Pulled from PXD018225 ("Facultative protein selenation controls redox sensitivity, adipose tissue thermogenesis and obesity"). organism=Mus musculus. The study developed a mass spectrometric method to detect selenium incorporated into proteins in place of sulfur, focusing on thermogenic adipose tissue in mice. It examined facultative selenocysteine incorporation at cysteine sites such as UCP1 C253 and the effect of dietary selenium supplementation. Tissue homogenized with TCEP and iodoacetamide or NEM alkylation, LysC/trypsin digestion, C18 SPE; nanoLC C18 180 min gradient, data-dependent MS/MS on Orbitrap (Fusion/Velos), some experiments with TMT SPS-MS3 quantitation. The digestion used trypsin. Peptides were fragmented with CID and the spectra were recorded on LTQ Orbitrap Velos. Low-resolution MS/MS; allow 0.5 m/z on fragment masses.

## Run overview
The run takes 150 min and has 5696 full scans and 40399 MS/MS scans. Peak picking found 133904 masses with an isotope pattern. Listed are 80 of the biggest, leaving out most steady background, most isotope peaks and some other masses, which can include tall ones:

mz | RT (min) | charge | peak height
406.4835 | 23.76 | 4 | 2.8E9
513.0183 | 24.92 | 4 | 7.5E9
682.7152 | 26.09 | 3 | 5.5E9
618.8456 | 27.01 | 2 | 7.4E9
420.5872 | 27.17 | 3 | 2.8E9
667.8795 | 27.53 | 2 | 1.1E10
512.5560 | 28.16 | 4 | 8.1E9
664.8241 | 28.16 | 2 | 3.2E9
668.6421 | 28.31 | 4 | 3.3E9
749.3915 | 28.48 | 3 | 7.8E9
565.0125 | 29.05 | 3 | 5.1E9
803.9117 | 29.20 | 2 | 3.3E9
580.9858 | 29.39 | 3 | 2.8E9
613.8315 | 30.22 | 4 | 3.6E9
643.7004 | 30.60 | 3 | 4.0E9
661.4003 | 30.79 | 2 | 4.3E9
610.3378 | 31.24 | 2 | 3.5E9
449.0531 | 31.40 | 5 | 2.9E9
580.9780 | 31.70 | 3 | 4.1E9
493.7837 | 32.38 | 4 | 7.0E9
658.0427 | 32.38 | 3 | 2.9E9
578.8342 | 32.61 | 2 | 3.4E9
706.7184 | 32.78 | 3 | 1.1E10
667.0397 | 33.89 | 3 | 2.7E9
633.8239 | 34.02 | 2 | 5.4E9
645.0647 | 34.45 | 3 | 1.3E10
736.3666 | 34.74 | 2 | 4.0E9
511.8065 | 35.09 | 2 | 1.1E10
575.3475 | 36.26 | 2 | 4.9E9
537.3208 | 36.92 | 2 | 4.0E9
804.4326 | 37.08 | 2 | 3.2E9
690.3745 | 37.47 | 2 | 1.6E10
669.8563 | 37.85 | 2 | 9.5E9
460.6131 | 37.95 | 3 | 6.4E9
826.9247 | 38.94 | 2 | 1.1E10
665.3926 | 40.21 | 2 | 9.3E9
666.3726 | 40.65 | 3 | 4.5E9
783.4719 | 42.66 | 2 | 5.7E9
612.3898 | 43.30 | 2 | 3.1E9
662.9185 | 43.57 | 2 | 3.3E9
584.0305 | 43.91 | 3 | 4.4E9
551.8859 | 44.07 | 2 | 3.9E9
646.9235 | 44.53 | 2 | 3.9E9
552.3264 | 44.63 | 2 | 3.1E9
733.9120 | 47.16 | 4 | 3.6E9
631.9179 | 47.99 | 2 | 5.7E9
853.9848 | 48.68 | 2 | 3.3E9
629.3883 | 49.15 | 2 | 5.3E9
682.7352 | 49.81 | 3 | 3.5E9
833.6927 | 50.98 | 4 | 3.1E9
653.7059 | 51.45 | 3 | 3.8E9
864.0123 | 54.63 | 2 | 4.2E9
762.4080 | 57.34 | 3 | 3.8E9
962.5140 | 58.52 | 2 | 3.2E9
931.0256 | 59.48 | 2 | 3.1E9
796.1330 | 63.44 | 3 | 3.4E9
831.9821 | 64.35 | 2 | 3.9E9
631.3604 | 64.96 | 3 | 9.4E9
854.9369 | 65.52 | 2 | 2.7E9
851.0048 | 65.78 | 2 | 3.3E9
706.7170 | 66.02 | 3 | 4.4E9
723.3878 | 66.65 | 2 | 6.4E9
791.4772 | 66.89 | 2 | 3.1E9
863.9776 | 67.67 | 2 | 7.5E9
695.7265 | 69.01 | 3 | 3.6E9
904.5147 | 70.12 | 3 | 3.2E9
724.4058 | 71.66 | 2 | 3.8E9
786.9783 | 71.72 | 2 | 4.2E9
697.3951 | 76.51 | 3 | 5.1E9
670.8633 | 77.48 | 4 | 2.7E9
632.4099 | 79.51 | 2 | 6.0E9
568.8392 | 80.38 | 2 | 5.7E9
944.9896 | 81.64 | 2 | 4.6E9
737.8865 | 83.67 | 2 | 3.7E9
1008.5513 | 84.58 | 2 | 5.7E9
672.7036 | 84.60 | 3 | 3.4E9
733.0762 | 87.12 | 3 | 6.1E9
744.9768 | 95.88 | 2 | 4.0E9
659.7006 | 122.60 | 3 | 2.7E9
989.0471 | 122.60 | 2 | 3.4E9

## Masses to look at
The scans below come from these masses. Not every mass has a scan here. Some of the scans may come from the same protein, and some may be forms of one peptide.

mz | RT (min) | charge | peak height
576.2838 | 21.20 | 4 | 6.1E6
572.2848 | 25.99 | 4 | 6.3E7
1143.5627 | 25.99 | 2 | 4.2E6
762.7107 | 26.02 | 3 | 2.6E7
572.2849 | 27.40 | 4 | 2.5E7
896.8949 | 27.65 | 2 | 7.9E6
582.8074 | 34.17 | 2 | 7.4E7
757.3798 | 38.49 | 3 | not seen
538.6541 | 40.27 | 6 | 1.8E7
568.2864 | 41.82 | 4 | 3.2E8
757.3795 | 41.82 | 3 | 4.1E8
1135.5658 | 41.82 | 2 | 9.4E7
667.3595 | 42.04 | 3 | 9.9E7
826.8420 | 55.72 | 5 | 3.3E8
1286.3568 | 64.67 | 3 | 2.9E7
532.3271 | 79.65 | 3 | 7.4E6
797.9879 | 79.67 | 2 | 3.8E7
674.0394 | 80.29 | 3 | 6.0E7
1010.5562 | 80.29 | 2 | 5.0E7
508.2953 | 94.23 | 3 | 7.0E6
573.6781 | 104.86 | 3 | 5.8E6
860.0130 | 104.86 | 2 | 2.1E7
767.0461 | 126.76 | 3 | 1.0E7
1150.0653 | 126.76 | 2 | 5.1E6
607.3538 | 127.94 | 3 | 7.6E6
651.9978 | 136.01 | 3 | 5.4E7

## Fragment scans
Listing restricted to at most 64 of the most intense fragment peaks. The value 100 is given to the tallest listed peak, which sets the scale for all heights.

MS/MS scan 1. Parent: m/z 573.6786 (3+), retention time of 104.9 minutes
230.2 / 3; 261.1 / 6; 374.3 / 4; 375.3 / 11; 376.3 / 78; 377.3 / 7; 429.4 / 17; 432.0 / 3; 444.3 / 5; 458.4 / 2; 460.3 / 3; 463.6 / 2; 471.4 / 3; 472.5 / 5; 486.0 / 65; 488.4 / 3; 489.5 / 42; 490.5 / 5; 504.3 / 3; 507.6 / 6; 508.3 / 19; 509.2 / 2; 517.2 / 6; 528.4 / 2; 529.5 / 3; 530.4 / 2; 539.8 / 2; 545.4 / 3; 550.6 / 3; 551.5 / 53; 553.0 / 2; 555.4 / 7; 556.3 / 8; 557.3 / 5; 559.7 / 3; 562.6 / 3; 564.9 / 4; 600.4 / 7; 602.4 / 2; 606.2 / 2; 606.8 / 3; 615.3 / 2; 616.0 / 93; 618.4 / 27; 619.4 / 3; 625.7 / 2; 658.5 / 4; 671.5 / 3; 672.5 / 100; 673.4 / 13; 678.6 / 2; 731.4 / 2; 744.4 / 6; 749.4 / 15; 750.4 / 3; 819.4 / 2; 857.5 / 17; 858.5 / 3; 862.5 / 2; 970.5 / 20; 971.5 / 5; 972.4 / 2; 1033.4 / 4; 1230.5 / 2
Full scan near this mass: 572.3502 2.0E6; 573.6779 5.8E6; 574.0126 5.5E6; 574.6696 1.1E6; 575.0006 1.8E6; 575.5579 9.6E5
Match: (+229.16)-NIASEIIMEIK(+229.16)
Certainty: confident
From: Endothelin-converting enzyme 1 (Ece1, Q4PZA2)
Peak annotations: 376.3 -> y1, 489.5 -> y2, 618.4 -> y3, 749.4 -> y4, 375.3 -> y4^2+, 862.5 -> y5, 432.0 -> y5^2+, 488.4 -> y6^2+, 553.0 -> y7^2+, 528.4 -> b3, 744.4 -> b5, 857.5 -> b6, 970.5 -> b7, 486.0 -> b7^2+, 551.5 -> b8^2+, 616.0 -> b9^2+, 672.5 -> b10^2+, 600.4 -> y3-H2O, 731.4 -> y4-H2O, 429.4 -> b6^2+ or a2, 377.3 -> y1 M+1, 490.5 -> y2 M+1, 619.4 -> y3 M+1, 750.4 -> y4 M+1, 858.5 -> b6 M+1, 971.5 -> b7 M+1

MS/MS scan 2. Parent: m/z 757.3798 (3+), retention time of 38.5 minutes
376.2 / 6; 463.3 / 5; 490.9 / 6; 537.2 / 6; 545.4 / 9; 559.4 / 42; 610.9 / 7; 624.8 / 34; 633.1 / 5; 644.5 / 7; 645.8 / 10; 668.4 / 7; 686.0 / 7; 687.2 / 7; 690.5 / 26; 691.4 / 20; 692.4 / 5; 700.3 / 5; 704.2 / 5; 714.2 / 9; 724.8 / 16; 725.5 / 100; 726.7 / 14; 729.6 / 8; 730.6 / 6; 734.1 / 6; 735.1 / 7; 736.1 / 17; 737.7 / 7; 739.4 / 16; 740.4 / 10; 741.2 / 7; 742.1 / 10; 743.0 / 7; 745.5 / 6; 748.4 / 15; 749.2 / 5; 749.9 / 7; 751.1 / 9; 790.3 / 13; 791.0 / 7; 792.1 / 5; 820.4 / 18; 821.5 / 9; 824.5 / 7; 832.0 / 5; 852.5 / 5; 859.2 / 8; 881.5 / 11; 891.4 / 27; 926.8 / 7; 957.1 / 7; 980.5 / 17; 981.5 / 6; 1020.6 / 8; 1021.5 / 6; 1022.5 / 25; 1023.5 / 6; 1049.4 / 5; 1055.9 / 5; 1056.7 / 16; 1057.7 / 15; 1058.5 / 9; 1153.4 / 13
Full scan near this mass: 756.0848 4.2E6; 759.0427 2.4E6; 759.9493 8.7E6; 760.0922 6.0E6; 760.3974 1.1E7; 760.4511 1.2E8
Match: (+229.16)-HSVGELQHMMAEC(+125.05)SK(+229.16)
Certainty: confident
From: Carnitine O-palmitoyltransferase 2, mitochondrial (Cpt2, P52825)
Peak annotations: 376.2 -> y1, 463.3 -> y2, 691.4 -> y3, 820.4 -> y4, 891.4 -> y5, 1022.5 -> y6, 1153.4 -> y7, 645.8 -> y8^2+, 859.2 -> y12^2+, 739.4 -> b5, 852.5 -> b6, 980.5 -> b7, 490.9 -> b7^2+, 559.4 -> b8^2+, 624.8 -> b9^2+, 690.5 -> b10^2+, 725.5 -> b11^2+, 790.3 -> b12^2+, 692.4 -> y3 M+1, 740.4 -> b5 M+1, 821.5 -> y4 M+1, 981.5 -> b7 M+1, 1023.5 -> y6 M+1

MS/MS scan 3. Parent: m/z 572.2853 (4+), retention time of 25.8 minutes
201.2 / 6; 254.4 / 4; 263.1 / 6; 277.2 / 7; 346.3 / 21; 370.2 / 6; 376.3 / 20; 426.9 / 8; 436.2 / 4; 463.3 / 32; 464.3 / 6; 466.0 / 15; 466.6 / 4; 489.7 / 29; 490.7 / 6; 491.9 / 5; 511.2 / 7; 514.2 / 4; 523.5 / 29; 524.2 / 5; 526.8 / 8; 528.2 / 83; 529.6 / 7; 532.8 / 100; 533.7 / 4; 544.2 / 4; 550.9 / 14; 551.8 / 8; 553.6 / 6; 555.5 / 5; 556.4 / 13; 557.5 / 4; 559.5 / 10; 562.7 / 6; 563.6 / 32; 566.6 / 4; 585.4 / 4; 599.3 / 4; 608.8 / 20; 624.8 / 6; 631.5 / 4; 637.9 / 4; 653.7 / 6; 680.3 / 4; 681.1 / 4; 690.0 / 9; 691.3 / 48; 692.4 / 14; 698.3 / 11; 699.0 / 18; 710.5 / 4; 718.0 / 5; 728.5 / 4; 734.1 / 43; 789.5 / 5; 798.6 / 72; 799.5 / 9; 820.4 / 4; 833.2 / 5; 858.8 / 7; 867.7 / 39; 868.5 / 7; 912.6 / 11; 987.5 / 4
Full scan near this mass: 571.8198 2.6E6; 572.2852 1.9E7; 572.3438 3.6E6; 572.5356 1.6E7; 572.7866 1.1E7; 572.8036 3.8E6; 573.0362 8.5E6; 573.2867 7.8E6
Relative to scan 2, the neutral mass is about 15.99 Da heavier. Recurring here: that scan's b8^2+, b9^2+, y1, y2, y3 and y4. Shifted by that mass, divided by the ion's charge: scan 2's b10^2+ to 698.3, b12^2+ to 798.6, y12^2+ to 867.7.
Match: (+229.16)-HSVGELQHMM(+15.99)AEC(+125.05)SK(+229.16)
Certainty: probable
Close rivals: (+229.16)-HSVGELQHM(+15.99)MAEC(+125.05)SK(+229.16) - unlikely
From: Carnitine O-palmitoyltransferase 2, mitochondrial (Cpt2, P52825)
Peak annotations, assuming the first: 376.3 -> y1, 463.3 -> y2, 691.3 -> y3, 346.3 -> y3^2+, 820.4 -> y4, 585.4 -> y7^2+, 718.0 -> y9^2+, 867.7 -> y12^2+, 426.9 -> b6^2+, 559.5 -> b8^2+, 624.8 -> b9^2+, 698.3 -> b10^2+, 466.0 -> b10^3+, 734.1 -> b11^2+, 489.7 -> b11^3+, 798.6 -> b12^2+, 532.8 -> b12^3+, 912.6 -> b13^2+, 608.8 -> b13^3+, 464.3 -> y2 M+1, 692.4 -> y3 M+1

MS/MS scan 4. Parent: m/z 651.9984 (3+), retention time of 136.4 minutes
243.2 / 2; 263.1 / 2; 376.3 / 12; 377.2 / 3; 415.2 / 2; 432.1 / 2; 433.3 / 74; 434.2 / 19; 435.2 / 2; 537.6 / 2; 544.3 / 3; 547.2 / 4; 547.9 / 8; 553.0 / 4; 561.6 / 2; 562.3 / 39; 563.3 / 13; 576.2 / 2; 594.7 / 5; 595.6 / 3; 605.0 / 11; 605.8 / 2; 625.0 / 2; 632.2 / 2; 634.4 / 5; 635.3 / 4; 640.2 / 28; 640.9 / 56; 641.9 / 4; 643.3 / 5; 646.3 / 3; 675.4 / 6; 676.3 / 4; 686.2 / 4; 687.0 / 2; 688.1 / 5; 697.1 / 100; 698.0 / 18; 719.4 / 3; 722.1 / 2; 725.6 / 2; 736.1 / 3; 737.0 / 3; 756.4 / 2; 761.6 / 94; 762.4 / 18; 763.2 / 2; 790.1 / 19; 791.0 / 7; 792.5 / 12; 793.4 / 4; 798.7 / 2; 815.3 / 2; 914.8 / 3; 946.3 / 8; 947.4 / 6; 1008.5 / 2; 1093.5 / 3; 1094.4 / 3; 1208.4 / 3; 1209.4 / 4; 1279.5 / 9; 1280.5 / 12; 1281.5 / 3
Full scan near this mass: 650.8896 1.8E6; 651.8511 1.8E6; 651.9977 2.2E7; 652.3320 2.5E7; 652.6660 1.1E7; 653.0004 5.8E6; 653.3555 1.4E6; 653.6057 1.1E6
Match: (+229.16)-C(+125.05)LEDMFDALEGK(+229.16)
Certainty: confident
From: Carnitine O-palmitoyltransferase 2, mitochondrial (Cpt2, P52825)
Peak annotations: 376.3 -> y1, 433.3 -> y2, 562.3 -> y3, 675.4 -> y4, 1008.5 -> y7, 815.3 -> b4, 946.3 -> b5, 1093.5 -> b6, 547.2 -> b6^2+, 1208.4 -> b7, 605.0 -> b7^2+, 1279.5 -> b8, 640.2 -> b8^2+, 697.1 -> b9^2+, 761.6 -> b10^2+, 790.1 -> b11^2+, 544.3 -> y3-H2O, 377.2 -> y1 M+1, 434.2 -> y2 M+1, 563.3 -> y3 M+1, 676.3 -> y4 M+1, 947.4 -> b5 M+1

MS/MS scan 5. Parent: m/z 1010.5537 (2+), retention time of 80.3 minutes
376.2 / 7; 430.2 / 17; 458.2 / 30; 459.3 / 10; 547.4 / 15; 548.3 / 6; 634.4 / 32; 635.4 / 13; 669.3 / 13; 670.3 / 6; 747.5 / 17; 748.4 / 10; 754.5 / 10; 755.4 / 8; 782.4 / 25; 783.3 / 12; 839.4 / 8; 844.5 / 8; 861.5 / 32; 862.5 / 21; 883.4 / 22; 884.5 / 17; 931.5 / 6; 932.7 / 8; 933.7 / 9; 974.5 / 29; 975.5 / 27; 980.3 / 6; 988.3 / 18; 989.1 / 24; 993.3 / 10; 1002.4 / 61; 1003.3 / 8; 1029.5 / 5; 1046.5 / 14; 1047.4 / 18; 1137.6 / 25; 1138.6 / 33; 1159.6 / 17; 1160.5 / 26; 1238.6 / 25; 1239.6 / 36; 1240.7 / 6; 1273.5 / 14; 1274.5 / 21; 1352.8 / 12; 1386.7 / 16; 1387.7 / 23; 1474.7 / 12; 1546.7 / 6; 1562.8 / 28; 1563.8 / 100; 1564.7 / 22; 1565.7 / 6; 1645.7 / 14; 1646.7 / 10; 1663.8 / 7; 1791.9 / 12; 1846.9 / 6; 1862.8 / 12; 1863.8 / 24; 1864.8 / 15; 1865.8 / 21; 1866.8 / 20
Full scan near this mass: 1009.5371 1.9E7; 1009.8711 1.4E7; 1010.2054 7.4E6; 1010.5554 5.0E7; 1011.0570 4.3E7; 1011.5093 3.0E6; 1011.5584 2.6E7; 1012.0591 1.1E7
Match: (+229.16)-C(+125.05)PNLTYLNLSGNK(+229.16)
Certainty: confident
From: Acidic leucine-rich nuclear phosphoprotein 32 family member E (Anp32e, P97822)
Peak annotations: 376.2 -> y1, 547.4 -> y3, 634.4 -> y4, 747.5 -> y5, 861.5 -> y6, 974.5 -> y7, 1137.6 -> y8, 1238.6 -> y9, 1562.8 -> y12, 458.2 -> b1, 669.3 -> b3, 782.4 -> b4, 883.4 -> b5, 1046.5 -> b6, 1159.6 -> b7, 1273.5 -> b8, 1386.7 -> b9, 844.5 -> y6-NH3, 1029.5 -> b6-NH3, 430.2 -> a1, 754.5 -> a4, 1002.4 -> precursor-NH3^2+, 459.3 -> b1 M+1, 548.3 -> y3 M+1, 635.4 -> y4 M+1, 670.3 -> b3 M+1, 748.4 -> y5 M+1, 783.3 -> b4 M+1, 862.5 -> y6 M+1

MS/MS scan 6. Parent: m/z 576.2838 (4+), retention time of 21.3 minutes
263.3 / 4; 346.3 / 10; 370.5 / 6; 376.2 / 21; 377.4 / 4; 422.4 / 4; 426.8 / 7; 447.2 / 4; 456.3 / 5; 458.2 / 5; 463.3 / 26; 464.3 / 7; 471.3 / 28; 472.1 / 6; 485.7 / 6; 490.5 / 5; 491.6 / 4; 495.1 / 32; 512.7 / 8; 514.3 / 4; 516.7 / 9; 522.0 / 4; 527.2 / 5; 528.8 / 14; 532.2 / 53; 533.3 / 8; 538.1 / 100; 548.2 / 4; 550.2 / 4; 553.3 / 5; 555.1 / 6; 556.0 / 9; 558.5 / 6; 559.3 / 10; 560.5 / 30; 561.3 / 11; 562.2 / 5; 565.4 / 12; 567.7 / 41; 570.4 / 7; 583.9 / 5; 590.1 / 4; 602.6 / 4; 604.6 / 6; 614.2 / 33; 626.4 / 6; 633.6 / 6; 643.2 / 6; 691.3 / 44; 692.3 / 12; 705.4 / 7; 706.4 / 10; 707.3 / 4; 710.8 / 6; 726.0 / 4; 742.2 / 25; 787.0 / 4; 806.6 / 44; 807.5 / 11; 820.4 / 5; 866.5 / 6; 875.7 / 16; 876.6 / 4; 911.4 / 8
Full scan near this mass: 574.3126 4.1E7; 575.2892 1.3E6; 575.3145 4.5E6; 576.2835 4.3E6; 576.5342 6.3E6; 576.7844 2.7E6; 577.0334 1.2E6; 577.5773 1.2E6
Relative to scan 3, the neutral mass is about 15.99 Da heavier. The peaks in common include that scan's b8^2+, y1, y2, y3, y3^2+ and y4. Moved by the same mass, divided by the ion's charge: that scan's b10^2+ to 706.4, b10^3+ to 471.3, b11^2+ to 742.2, b11^3+ to 495.1, b12^2+ to 806.6.
Match: (+229.16)-HSVGELQHM(+15.99)M(+15.99)AEC(+125.05)SK(+229.16)
Certainty: confident
From: Carnitine O-palmitoyltransferase 2, mitochondrial (Cpt2, P52825)
Peak annotations: 376.2 -> y1, 463.3 -> y2, 691.3 -> y3, 346.3 -> y3^2+, 820.4 -> y4, 726.0 -> y9^2+, 875.7 -> y12^2+, 553.3 -> b3, 559.3 -> b8^2+, 706.4 -> b10^2+, 471.3 -> b10^3+, 742.2 -> b11^2+, 495.1 -> b11^3+, 806.6 -> b12^2+, 538.1 -> b12^3+, 614.2 -> b13^3+, 377.4 -> y1 M+1, 464.3 -> y2 M+1, 692.3 -> y3 M+1

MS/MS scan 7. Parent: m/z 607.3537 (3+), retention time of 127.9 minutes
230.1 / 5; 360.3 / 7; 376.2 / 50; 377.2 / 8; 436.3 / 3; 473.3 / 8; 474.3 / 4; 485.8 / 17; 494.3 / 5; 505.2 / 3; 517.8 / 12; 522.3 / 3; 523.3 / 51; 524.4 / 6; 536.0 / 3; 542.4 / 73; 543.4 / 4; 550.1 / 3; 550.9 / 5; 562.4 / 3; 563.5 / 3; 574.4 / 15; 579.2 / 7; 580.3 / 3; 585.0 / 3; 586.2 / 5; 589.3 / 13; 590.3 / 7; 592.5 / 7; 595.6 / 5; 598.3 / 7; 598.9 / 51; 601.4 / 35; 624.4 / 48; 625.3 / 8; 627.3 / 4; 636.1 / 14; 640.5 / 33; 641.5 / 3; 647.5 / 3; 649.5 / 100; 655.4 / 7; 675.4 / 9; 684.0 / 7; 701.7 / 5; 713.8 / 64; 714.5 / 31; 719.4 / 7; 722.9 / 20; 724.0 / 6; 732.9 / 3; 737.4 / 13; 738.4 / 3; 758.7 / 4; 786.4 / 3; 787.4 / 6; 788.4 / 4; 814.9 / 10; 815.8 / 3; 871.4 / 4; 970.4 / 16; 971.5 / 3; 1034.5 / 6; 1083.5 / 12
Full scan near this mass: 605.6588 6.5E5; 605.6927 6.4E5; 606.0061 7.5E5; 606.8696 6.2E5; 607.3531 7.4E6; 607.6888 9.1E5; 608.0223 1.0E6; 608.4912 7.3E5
Match: (+229.16)-DNIAC(+125.05)VILTFK(+229.16)
Certainty: confident
From: Glucose-6-phosphate 1-dehydrogenase X (G6pdx, Q00612)
Peak annotations: 376.2 -> y1, 523.3 -> y2, 624.4 -> y3, 737.4 -> y4, 589.3 -> y7^2+, 871.4 -> b5, 436.3 -> b5^2+, 970.4 -> b6, 485.8 -> b6^2+, 1083.5 -> b7, 542.4 -> b7^2+, 598.9 -> b8^2+, 649.5 -> b9^2+, 722.9 -> b10^2+, 719.4 -> y4-H2O, 640.5 -> b9-H2O^2+, 713.8 -> b10-H2O^2+, 601.4 -> precursor-H2O^3+, 377.2 -> y1 M+1, 524.4 -> y2 M+1, 971.5 -> b6 M+1

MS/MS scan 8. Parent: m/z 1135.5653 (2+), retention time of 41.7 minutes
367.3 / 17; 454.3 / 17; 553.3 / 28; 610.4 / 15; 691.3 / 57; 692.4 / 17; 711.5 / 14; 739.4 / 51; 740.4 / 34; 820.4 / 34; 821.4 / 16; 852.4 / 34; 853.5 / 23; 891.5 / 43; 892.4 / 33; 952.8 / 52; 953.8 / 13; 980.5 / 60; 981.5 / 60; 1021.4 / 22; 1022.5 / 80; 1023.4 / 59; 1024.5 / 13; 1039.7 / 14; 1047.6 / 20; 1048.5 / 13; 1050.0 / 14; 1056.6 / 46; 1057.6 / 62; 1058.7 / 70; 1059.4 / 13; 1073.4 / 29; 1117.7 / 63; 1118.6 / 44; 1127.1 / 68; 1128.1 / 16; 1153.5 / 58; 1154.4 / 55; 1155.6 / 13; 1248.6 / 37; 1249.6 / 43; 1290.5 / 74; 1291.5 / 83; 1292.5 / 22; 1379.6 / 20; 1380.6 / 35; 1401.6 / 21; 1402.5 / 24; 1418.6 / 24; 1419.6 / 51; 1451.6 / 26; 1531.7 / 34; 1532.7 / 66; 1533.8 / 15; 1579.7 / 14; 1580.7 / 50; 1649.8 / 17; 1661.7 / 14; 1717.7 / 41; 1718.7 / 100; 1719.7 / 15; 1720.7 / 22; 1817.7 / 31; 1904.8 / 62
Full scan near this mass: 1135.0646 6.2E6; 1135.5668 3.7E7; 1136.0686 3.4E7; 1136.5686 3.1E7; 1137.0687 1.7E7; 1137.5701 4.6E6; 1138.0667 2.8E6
Same neutral mass as scan 2, at another charge, but 3 min later. Recurring here: scan 2's b5, b6, b7, y3, y4, y5, y6 and y7.
Match: (+229.16)-HSVGELQHMMAEC(+125.05)SK(+229.16)
Certainty: confident
From: Carnitine O-palmitoyltransferase 2, mitochondrial (Cpt2, P52825)
Peak annotations: 691.3 -> y3, 820.4 -> y4, 891.5 -> y5, 1022.5 -> y6, 1153.5 -> y7, 1290.5 -> y8, 1418.6 -> y9, 1531.7 -> y10, 1717.7 -> y12, 367.3 -> b1, 454.3 -> b2, 553.3 -> b3, 610.4 -> b4, 739.4 -> b5, 852.4 -> b6, 980.5 -> b7, 1248.6 -> b9, 1379.6 -> b10, 1579.7 -> b12, 1401.6 -> y9-NH3, 711.5 -> a5, 692.4 -> y3 M+1, 821.4 -> y4 M+1, 853.5 -> b6 M+1, 1023.4 -> y6 M+1, 1402.5 -> y9-NH3 M+1

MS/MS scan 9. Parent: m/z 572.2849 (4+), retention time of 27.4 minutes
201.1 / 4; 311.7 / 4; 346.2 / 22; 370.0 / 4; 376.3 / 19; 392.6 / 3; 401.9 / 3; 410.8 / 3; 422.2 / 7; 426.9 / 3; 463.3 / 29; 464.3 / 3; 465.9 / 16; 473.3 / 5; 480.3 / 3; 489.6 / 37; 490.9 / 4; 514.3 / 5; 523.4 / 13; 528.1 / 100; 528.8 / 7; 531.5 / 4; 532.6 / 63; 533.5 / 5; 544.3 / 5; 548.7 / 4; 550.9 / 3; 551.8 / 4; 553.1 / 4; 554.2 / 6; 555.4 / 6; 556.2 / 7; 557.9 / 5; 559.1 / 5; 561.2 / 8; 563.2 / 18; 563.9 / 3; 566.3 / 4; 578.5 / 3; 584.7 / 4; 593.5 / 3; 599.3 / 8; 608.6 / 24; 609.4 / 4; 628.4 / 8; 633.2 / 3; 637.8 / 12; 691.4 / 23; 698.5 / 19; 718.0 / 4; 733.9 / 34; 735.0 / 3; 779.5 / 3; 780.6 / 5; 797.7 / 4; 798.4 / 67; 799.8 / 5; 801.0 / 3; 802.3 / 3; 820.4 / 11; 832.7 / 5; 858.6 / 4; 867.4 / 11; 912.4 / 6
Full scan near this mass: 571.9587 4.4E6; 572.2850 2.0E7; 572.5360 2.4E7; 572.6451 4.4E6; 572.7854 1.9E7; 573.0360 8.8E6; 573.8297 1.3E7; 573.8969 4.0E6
Same precursor as scan 3, but 2 min later. A modification may sit on another residue here, which would move the fragments between the two sites. Shared peaks include that scan's b13^3+, y1, y2, y3, y3^2+, y4, y9^2+ and y12^2+.
Match: (+229.16)-HSVGELQHM(+15.99)MAEC(+125.05)SK(+229.16)
Certainty: likely
Close rivals: (+229.16)-HSVGELQHMM(+15.99)AEC(+125.05)SK(+229.16) - unlikely
From: Carnitine O-palmitoyltransferase 2, mitochondrial (Cpt2, P52825)
Peak annotations, assuming the first: 376.3 -> y1, 463.3 -> y2, 691.4 -> y3, 346.2 -> y3^2+, 820.4 -> y4, 718.0 -> y9^2+, 867.4 -> y12^2+, 698.5 -> b10^2+, 465.9 -> b10^3+, 733.9 -> b11^2+, 489.6 -> b11^3+, 798.4 -> b12^2+, 532.6 -> b12^3+, 912.4 -> b13^2+, 608.6 -> b13^3+, 637.8 -> b14^3+, 802.3 -> y4-H2O, 464.3 -> y2 M+1

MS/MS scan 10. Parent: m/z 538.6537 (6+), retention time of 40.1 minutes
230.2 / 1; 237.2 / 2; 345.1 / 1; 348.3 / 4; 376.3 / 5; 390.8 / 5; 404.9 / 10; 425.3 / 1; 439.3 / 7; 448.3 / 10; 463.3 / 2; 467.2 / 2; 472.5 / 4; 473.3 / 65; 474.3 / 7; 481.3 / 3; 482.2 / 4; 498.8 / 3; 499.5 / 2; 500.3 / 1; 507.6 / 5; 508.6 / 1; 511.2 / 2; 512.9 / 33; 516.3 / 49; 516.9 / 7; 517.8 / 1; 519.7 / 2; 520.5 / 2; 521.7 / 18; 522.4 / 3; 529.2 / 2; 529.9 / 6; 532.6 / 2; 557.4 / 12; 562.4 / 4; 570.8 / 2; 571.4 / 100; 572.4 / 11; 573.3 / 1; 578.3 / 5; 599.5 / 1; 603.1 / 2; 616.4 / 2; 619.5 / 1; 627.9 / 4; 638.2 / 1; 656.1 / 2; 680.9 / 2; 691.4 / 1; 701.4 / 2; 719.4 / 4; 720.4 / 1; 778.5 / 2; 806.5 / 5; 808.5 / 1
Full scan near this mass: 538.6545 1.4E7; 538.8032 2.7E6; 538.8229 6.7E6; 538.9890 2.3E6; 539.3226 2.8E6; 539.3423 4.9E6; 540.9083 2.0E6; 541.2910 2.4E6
Match: no confident match

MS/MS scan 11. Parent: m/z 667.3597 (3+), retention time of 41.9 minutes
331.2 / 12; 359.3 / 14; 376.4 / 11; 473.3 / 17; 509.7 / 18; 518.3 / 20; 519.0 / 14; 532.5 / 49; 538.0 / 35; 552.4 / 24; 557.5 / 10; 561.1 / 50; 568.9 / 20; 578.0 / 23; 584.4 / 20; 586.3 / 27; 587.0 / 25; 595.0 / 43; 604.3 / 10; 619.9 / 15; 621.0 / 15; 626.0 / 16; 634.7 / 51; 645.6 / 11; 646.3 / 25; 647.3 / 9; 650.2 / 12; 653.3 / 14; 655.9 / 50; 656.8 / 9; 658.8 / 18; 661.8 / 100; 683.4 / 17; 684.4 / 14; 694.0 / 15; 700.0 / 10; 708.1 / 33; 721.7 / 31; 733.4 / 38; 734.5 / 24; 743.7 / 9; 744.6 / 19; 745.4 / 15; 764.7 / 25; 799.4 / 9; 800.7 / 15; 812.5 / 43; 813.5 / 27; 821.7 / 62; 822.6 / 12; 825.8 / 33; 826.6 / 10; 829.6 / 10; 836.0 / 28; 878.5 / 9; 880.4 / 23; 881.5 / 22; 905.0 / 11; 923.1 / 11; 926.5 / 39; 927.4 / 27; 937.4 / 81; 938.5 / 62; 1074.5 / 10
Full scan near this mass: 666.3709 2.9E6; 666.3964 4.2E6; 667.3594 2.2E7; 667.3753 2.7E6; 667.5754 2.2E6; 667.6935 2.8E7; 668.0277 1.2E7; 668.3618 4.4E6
Match: (+229.16)-TPGVVENHGFFLNPSR
Certainty: confident
From: Ubiquitin conjugation factor E4 A (Ube4a, E9Q735)
Peak annotations: 359.3 -> y3, 473.3 -> y4, 586.3 -> y5, 733.4 -> y6, 880.4 -> y7, 937.4 -> y8, 1074.5 -> y9, 538.0 -> y9^2+, 595.0 -> y10^2+, 331.2 -> b1, 584.4 -> b4, 683.4 -> b5, 812.5 -> b6, 926.5 -> b7, 532.5 -> b8^2+, 561.1 -> b9^2+, 634.7 -> b10^2+, 708.1 -> b11^2+, 764.7 -> b12^2+, 821.7 -> b13^2+, 813.5 -> b6 M+1, 927.4 -> b7 M+1, 938.5 -> y8 M+1

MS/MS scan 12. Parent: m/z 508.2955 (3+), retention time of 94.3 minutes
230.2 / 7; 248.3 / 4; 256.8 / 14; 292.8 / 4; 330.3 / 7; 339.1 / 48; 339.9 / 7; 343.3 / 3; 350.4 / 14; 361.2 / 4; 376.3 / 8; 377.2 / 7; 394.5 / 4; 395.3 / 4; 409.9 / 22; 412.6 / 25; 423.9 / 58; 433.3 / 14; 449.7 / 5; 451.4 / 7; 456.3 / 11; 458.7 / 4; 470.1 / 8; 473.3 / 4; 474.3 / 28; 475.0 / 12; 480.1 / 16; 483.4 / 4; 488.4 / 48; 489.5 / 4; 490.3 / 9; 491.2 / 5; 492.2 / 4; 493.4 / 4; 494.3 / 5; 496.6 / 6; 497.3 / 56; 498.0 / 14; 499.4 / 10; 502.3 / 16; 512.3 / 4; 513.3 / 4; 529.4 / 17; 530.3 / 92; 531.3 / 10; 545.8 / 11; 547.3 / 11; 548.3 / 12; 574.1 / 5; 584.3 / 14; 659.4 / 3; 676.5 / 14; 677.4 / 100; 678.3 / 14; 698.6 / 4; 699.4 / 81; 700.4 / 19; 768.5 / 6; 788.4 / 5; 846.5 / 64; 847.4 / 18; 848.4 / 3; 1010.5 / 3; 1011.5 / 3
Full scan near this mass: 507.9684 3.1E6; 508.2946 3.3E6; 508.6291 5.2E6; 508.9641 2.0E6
Match: (+229.16)-FEARIEDGK(+229.16)
Certainty: probable
From: Sin3 histone deacetylase corepressor complex component SDS3 (Suds3, Q8BR65)
Peak annotations: 376.3 -> y1, 433.3 -> y2, 548.3 -> y3, 677.4 -> y4, 339.1 -> y4^2+, 846.5 -> b5, 423.9 -> b5^2+, 488.4 -> b6^2+, 545.8 -> b7^2+, 530.3 -> y3-H2O, 659.4 -> y4-H2O, 502.3 -> precursor-H2O^3+, 531.3 -> y3-H2O M+1, 678.3 -> y4 M+1, 847.4 -> b5 M+1

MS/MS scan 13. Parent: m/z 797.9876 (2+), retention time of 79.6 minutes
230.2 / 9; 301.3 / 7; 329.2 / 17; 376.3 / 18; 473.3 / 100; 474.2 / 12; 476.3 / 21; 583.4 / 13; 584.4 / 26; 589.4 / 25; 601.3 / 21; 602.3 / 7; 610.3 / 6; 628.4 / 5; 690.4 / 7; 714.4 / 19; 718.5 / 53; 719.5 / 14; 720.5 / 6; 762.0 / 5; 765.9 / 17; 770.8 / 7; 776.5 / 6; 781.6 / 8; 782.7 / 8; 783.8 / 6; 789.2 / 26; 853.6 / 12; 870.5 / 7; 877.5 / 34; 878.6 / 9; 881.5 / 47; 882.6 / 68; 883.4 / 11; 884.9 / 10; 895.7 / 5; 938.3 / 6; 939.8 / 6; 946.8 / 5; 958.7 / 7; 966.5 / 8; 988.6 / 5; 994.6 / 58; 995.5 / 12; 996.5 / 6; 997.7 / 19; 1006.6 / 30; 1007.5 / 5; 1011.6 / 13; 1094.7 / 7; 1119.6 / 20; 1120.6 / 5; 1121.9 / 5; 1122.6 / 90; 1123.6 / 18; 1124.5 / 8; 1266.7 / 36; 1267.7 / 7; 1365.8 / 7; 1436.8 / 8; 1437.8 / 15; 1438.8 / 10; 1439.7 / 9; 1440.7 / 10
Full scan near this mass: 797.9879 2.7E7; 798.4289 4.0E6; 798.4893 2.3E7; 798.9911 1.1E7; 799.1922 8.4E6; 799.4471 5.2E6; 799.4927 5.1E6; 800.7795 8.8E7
Match: (+229.16)-VFLEYIQPK(+229.16)
Certainty: confident
From: Ubiquitin conjugation factor E4 A (Ube4a, E9Q735)
Peak annotations: 376.3 -> y1, 473.3 -> y2, 601.3 -> y3, 714.4 -> y4, 877.5 -> y5, 1006.6 -> y6, 1119.6 -> y7, 1266.7 -> y8, 329.2 -> b1, 476.3 -> b2, 589.4 -> b3, 718.5 -> b4, 881.5 -> b5, 994.6 -> b6, 1122.6 -> b7, 583.4 -> y3-H2O, 584.4 -> y3-NH3, 988.6 -> y6-H2O, 301.3 -> a1, 690.4 -> a4, 966.5 -> a6, 1094.7 -> a7, 789.2 -> precursor-H2O^2+, 474.2 -> y2 M+1, 602.3 -> y3 M+1, 719.5 -> b4 M+1, 878.6 -> y5 M+1, 995.5 -> b6 M+1, 1007.5 -> y6 M+1, 1120.6 -> y7 M+1, 1123.6 -> b7 M+1, 1267.7 -> y8 M+1

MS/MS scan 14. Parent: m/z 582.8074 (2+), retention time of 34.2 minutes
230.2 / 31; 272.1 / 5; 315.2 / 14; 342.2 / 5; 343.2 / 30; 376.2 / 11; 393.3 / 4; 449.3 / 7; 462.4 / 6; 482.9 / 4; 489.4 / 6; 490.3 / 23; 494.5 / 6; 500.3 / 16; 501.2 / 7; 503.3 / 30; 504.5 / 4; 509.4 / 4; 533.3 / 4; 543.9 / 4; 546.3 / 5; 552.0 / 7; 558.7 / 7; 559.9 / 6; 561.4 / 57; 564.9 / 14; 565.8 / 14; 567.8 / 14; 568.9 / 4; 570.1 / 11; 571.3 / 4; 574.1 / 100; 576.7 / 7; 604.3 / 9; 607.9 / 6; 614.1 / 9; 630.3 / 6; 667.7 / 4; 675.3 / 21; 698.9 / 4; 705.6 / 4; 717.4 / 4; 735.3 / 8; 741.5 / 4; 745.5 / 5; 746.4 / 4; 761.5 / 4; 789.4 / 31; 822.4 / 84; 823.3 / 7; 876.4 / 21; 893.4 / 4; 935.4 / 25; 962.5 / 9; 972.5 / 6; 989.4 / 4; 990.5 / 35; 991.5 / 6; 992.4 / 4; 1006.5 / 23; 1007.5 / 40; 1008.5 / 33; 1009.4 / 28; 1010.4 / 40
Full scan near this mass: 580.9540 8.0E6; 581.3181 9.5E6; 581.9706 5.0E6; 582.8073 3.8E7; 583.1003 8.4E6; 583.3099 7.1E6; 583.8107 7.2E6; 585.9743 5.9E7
Match: (+229.16)-LFAC(+125.05)SNR
Certainty: confident
From: Gelsolin (Gsn, P13020)
Peak annotations: 376.2 -> y3, 604.3 -> y4, 675.3 -> y5, 822.4 -> y6, 343.2 -> b1, 490.3 -> b2, 561.4 -> b3, 789.4 -> b4, 876.4 -> b5, 990.5 -> b6, 272.1 -> y2-NH3, 972.5 -> b6-H2O, 315.2 -> a1, 462.4 -> a2, 533.3 -> a3, 574.1 -> precursor-H2O^2+, 823.3 -> y6 M+1, 991.5 -> b6 M+1

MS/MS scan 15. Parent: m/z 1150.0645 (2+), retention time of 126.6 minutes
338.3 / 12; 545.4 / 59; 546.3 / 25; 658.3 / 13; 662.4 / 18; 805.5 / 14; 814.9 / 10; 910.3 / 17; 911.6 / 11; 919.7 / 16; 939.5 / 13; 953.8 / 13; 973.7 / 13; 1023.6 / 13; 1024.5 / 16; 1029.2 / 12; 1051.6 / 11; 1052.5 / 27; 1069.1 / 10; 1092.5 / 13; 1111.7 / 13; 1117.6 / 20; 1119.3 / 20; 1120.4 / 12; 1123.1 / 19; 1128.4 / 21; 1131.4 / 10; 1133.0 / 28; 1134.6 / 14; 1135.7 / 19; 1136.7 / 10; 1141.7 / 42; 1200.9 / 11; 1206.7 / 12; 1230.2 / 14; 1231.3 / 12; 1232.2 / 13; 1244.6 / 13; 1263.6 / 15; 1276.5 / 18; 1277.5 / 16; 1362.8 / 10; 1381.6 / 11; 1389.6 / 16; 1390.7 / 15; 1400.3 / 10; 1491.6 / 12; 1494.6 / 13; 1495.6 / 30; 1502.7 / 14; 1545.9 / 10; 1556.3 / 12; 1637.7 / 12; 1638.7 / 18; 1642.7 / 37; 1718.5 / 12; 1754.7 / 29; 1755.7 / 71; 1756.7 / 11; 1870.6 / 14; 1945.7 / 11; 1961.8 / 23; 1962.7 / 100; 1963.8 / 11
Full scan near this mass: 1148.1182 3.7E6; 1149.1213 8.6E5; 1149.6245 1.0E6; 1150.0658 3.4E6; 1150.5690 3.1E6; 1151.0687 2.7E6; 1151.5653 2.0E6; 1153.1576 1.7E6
Match: (+229.16)-SLDLFNC(+125.05)EITNLEDYR
Certainty: probable
From: Acidic leucine-rich nuclear phosphoprotein 32 family member E (Anp32e, P97822)
Peak annotations: 338.3 -> y2, 910.3 -> y7, 1023.6 -> y8, 1494.6 -> y11, 1754.7 -> y13, 545.4 -> b3, 658.3 -> b4, 805.5 -> b5, 1276.5 -> b8, 1389.6 -> b9, 1961.8 -> b14, 546.3 -> b3 M+1, 1277.5 -> b8 M+1, 1390.7 -> b9 M+1

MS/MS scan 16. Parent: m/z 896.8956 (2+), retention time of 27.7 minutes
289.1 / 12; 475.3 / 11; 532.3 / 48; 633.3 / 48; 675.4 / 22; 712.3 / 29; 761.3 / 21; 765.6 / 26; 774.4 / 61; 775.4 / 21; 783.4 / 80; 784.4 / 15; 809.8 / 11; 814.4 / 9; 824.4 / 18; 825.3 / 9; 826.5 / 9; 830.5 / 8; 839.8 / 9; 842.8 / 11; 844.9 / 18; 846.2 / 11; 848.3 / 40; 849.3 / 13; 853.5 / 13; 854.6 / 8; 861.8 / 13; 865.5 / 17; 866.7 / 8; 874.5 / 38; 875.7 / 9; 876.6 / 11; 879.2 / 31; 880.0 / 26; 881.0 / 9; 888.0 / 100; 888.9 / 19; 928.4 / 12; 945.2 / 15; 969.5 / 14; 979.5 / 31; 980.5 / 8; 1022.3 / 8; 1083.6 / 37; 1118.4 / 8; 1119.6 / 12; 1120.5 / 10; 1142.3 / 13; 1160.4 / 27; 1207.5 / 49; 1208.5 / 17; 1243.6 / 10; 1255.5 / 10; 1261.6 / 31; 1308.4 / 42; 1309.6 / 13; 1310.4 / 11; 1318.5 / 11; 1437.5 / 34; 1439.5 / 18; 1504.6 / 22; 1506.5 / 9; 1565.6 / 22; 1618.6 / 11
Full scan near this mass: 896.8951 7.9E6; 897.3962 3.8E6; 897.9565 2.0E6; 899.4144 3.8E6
Match: NIQETC(+125.05)MSQTGWNR
Certainty: confident
From: Glucose-6-phosphate 1-dehydrogenase X (G6pdx, Q00612)
Peak annotations: 289.1 -> y2, 475.3 -> y3, 532.3 -> y4, 633.3 -> y5, 761.3 -> y6, 848.3 -> y7, 979.5 -> y8, 1207.5 -> y9, 1308.4 -> y10, 1437.5 -> y11, 1565.6 -> y12, 783.4 -> y12^2+, 839.8 -> y13^2+, 814.4 -> b6, 945.2 -> b7, 1160.4 -> b9, 1261.6 -> b10, 1318.5 -> b11, 1504.6 -> b12, 1618.6 -> b13, 774.4 -> y12-H2O^2+, 928.4 -> b7-NH3, 888.0 -> precursor-H2O^2+, 849.3 -> y7 M+1, 980.5 -> y8 M+1, 1208.5 -> y9 M+1, 1309.6 -> y10 M+1

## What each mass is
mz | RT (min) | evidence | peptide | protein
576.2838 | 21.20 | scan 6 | (+229.16)-HSVGELQHM(+15.99)M(+15.99)AEC(+125.05)SK(+229.16) | Cpt2
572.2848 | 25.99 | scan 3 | (+229.16)-HSVGELQHMM(+15.99)AEC(+125.05)SK(+229.16) (site uncertain) | Cpt2
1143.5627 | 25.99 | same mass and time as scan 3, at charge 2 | (+229.16)-HSVGELQHMM(+15.99)AEC(+125.05)SK(+229.16) (site uncertain) | Cpt2
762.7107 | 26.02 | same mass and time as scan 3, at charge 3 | (+229.16)-HSVGELQHMM(+15.99)AEC(+125.05)SK(+229.16) (site uncertain) | Cpt2
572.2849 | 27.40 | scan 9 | (+229.16)-HSVGELQHM(+15.99)MAEC(+125.05)SK(+229.16) (site uncertain) | Cpt2
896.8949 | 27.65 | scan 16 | NIQETC(+125.05)MSQTGWNR | G6pdx
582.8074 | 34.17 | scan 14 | (+229.16)-LFAC(+125.05)SNR | Gsn
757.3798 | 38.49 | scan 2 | (+229.16)-HSVGELQHMMAEC(+125.05)SK(+229.16) | Cpt2
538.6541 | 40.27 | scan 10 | unknown | -
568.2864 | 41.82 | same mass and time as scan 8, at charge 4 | (+229.16)-HSVGELQHMMAEC(+125.05)SK(+229.16) | Cpt2
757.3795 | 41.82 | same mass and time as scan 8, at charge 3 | (+229.16)-HSVGELQHMMAEC(+125.05)SK(+229.16) | Cpt2
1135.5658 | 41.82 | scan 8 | (+229.16)-HSVGELQHMMAEC(+125.05)SK(+229.16) | Cpt2
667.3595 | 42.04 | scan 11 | (+229.16)-TPGVVENHGFFLNPSR | Ube4a
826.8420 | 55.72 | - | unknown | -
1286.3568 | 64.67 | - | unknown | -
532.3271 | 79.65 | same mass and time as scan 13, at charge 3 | (+229.16)-VFLEYIQPK(+229.16) | Ube4a
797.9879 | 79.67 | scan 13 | (+229.16)-VFLEYIQPK(+229.16) | Ube4a
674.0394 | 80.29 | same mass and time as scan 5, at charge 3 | (+229.16)-C(+125.05)PNLTYLNLSGNK(+229.16) | Anp32e
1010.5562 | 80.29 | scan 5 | (+229.16)-C(+125.05)PNLTYLNLSGNK(+229.16) | Anp32e
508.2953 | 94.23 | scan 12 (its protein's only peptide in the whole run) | (+229.16)-FEARIEDGK(+229.16) | Suds3 (rests on one peptide)
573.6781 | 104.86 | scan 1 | (+229.16)-NIASEIIMEIK(+229.16) | Ece1
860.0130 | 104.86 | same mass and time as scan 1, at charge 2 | (+229.16)-NIASEIIMEIK(+229.16) | Ece1
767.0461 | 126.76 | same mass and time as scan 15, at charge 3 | (+229.16)-SLDLFNC(+125.05)EITNLEDYR | Anp32e
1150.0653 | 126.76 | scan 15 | (+229.16)-SLDLFNC(+125.05)EITNLEDYR | Anp32e
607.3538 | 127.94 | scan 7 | (+229.16)-DNIAC(+125.05)VILTFK(+229.16) | G6pdx
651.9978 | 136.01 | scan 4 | (+229.16)-C(+125.05)LEDMFDALEGK(+229.16) | Cpt2

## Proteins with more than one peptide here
- Scans 2, 3, 4, 6, 8 and 9: 2 peptides of Carnitine O-palmitoyltransferase 2, mitochondrial (Cpt2, P52825). These scans cover residues 523-537 and 643-654 of its 658 residues.
- Scans 5 and 15: 2 peptides of Acidic leucine-rich nuclear phosphoprotein 32 family member E (Anp32e, P97822). These scans cover residues 87-99 and 117-132 of its 260 residues.
- Scans 7 and 16: 2 peptides of Glucose-6-phosphate 1-dehydrogenase X (G6pdx, Q00612). These scans cover residues 153-166 and 228-238 of its 515 residues.
- Scans 11 and 13: 2 peptides of Ubiquitin conjugation factor E4 A (Ube4a, E9Q735). These scans cover residues 309-317 and 342-357 of its 1028 residues.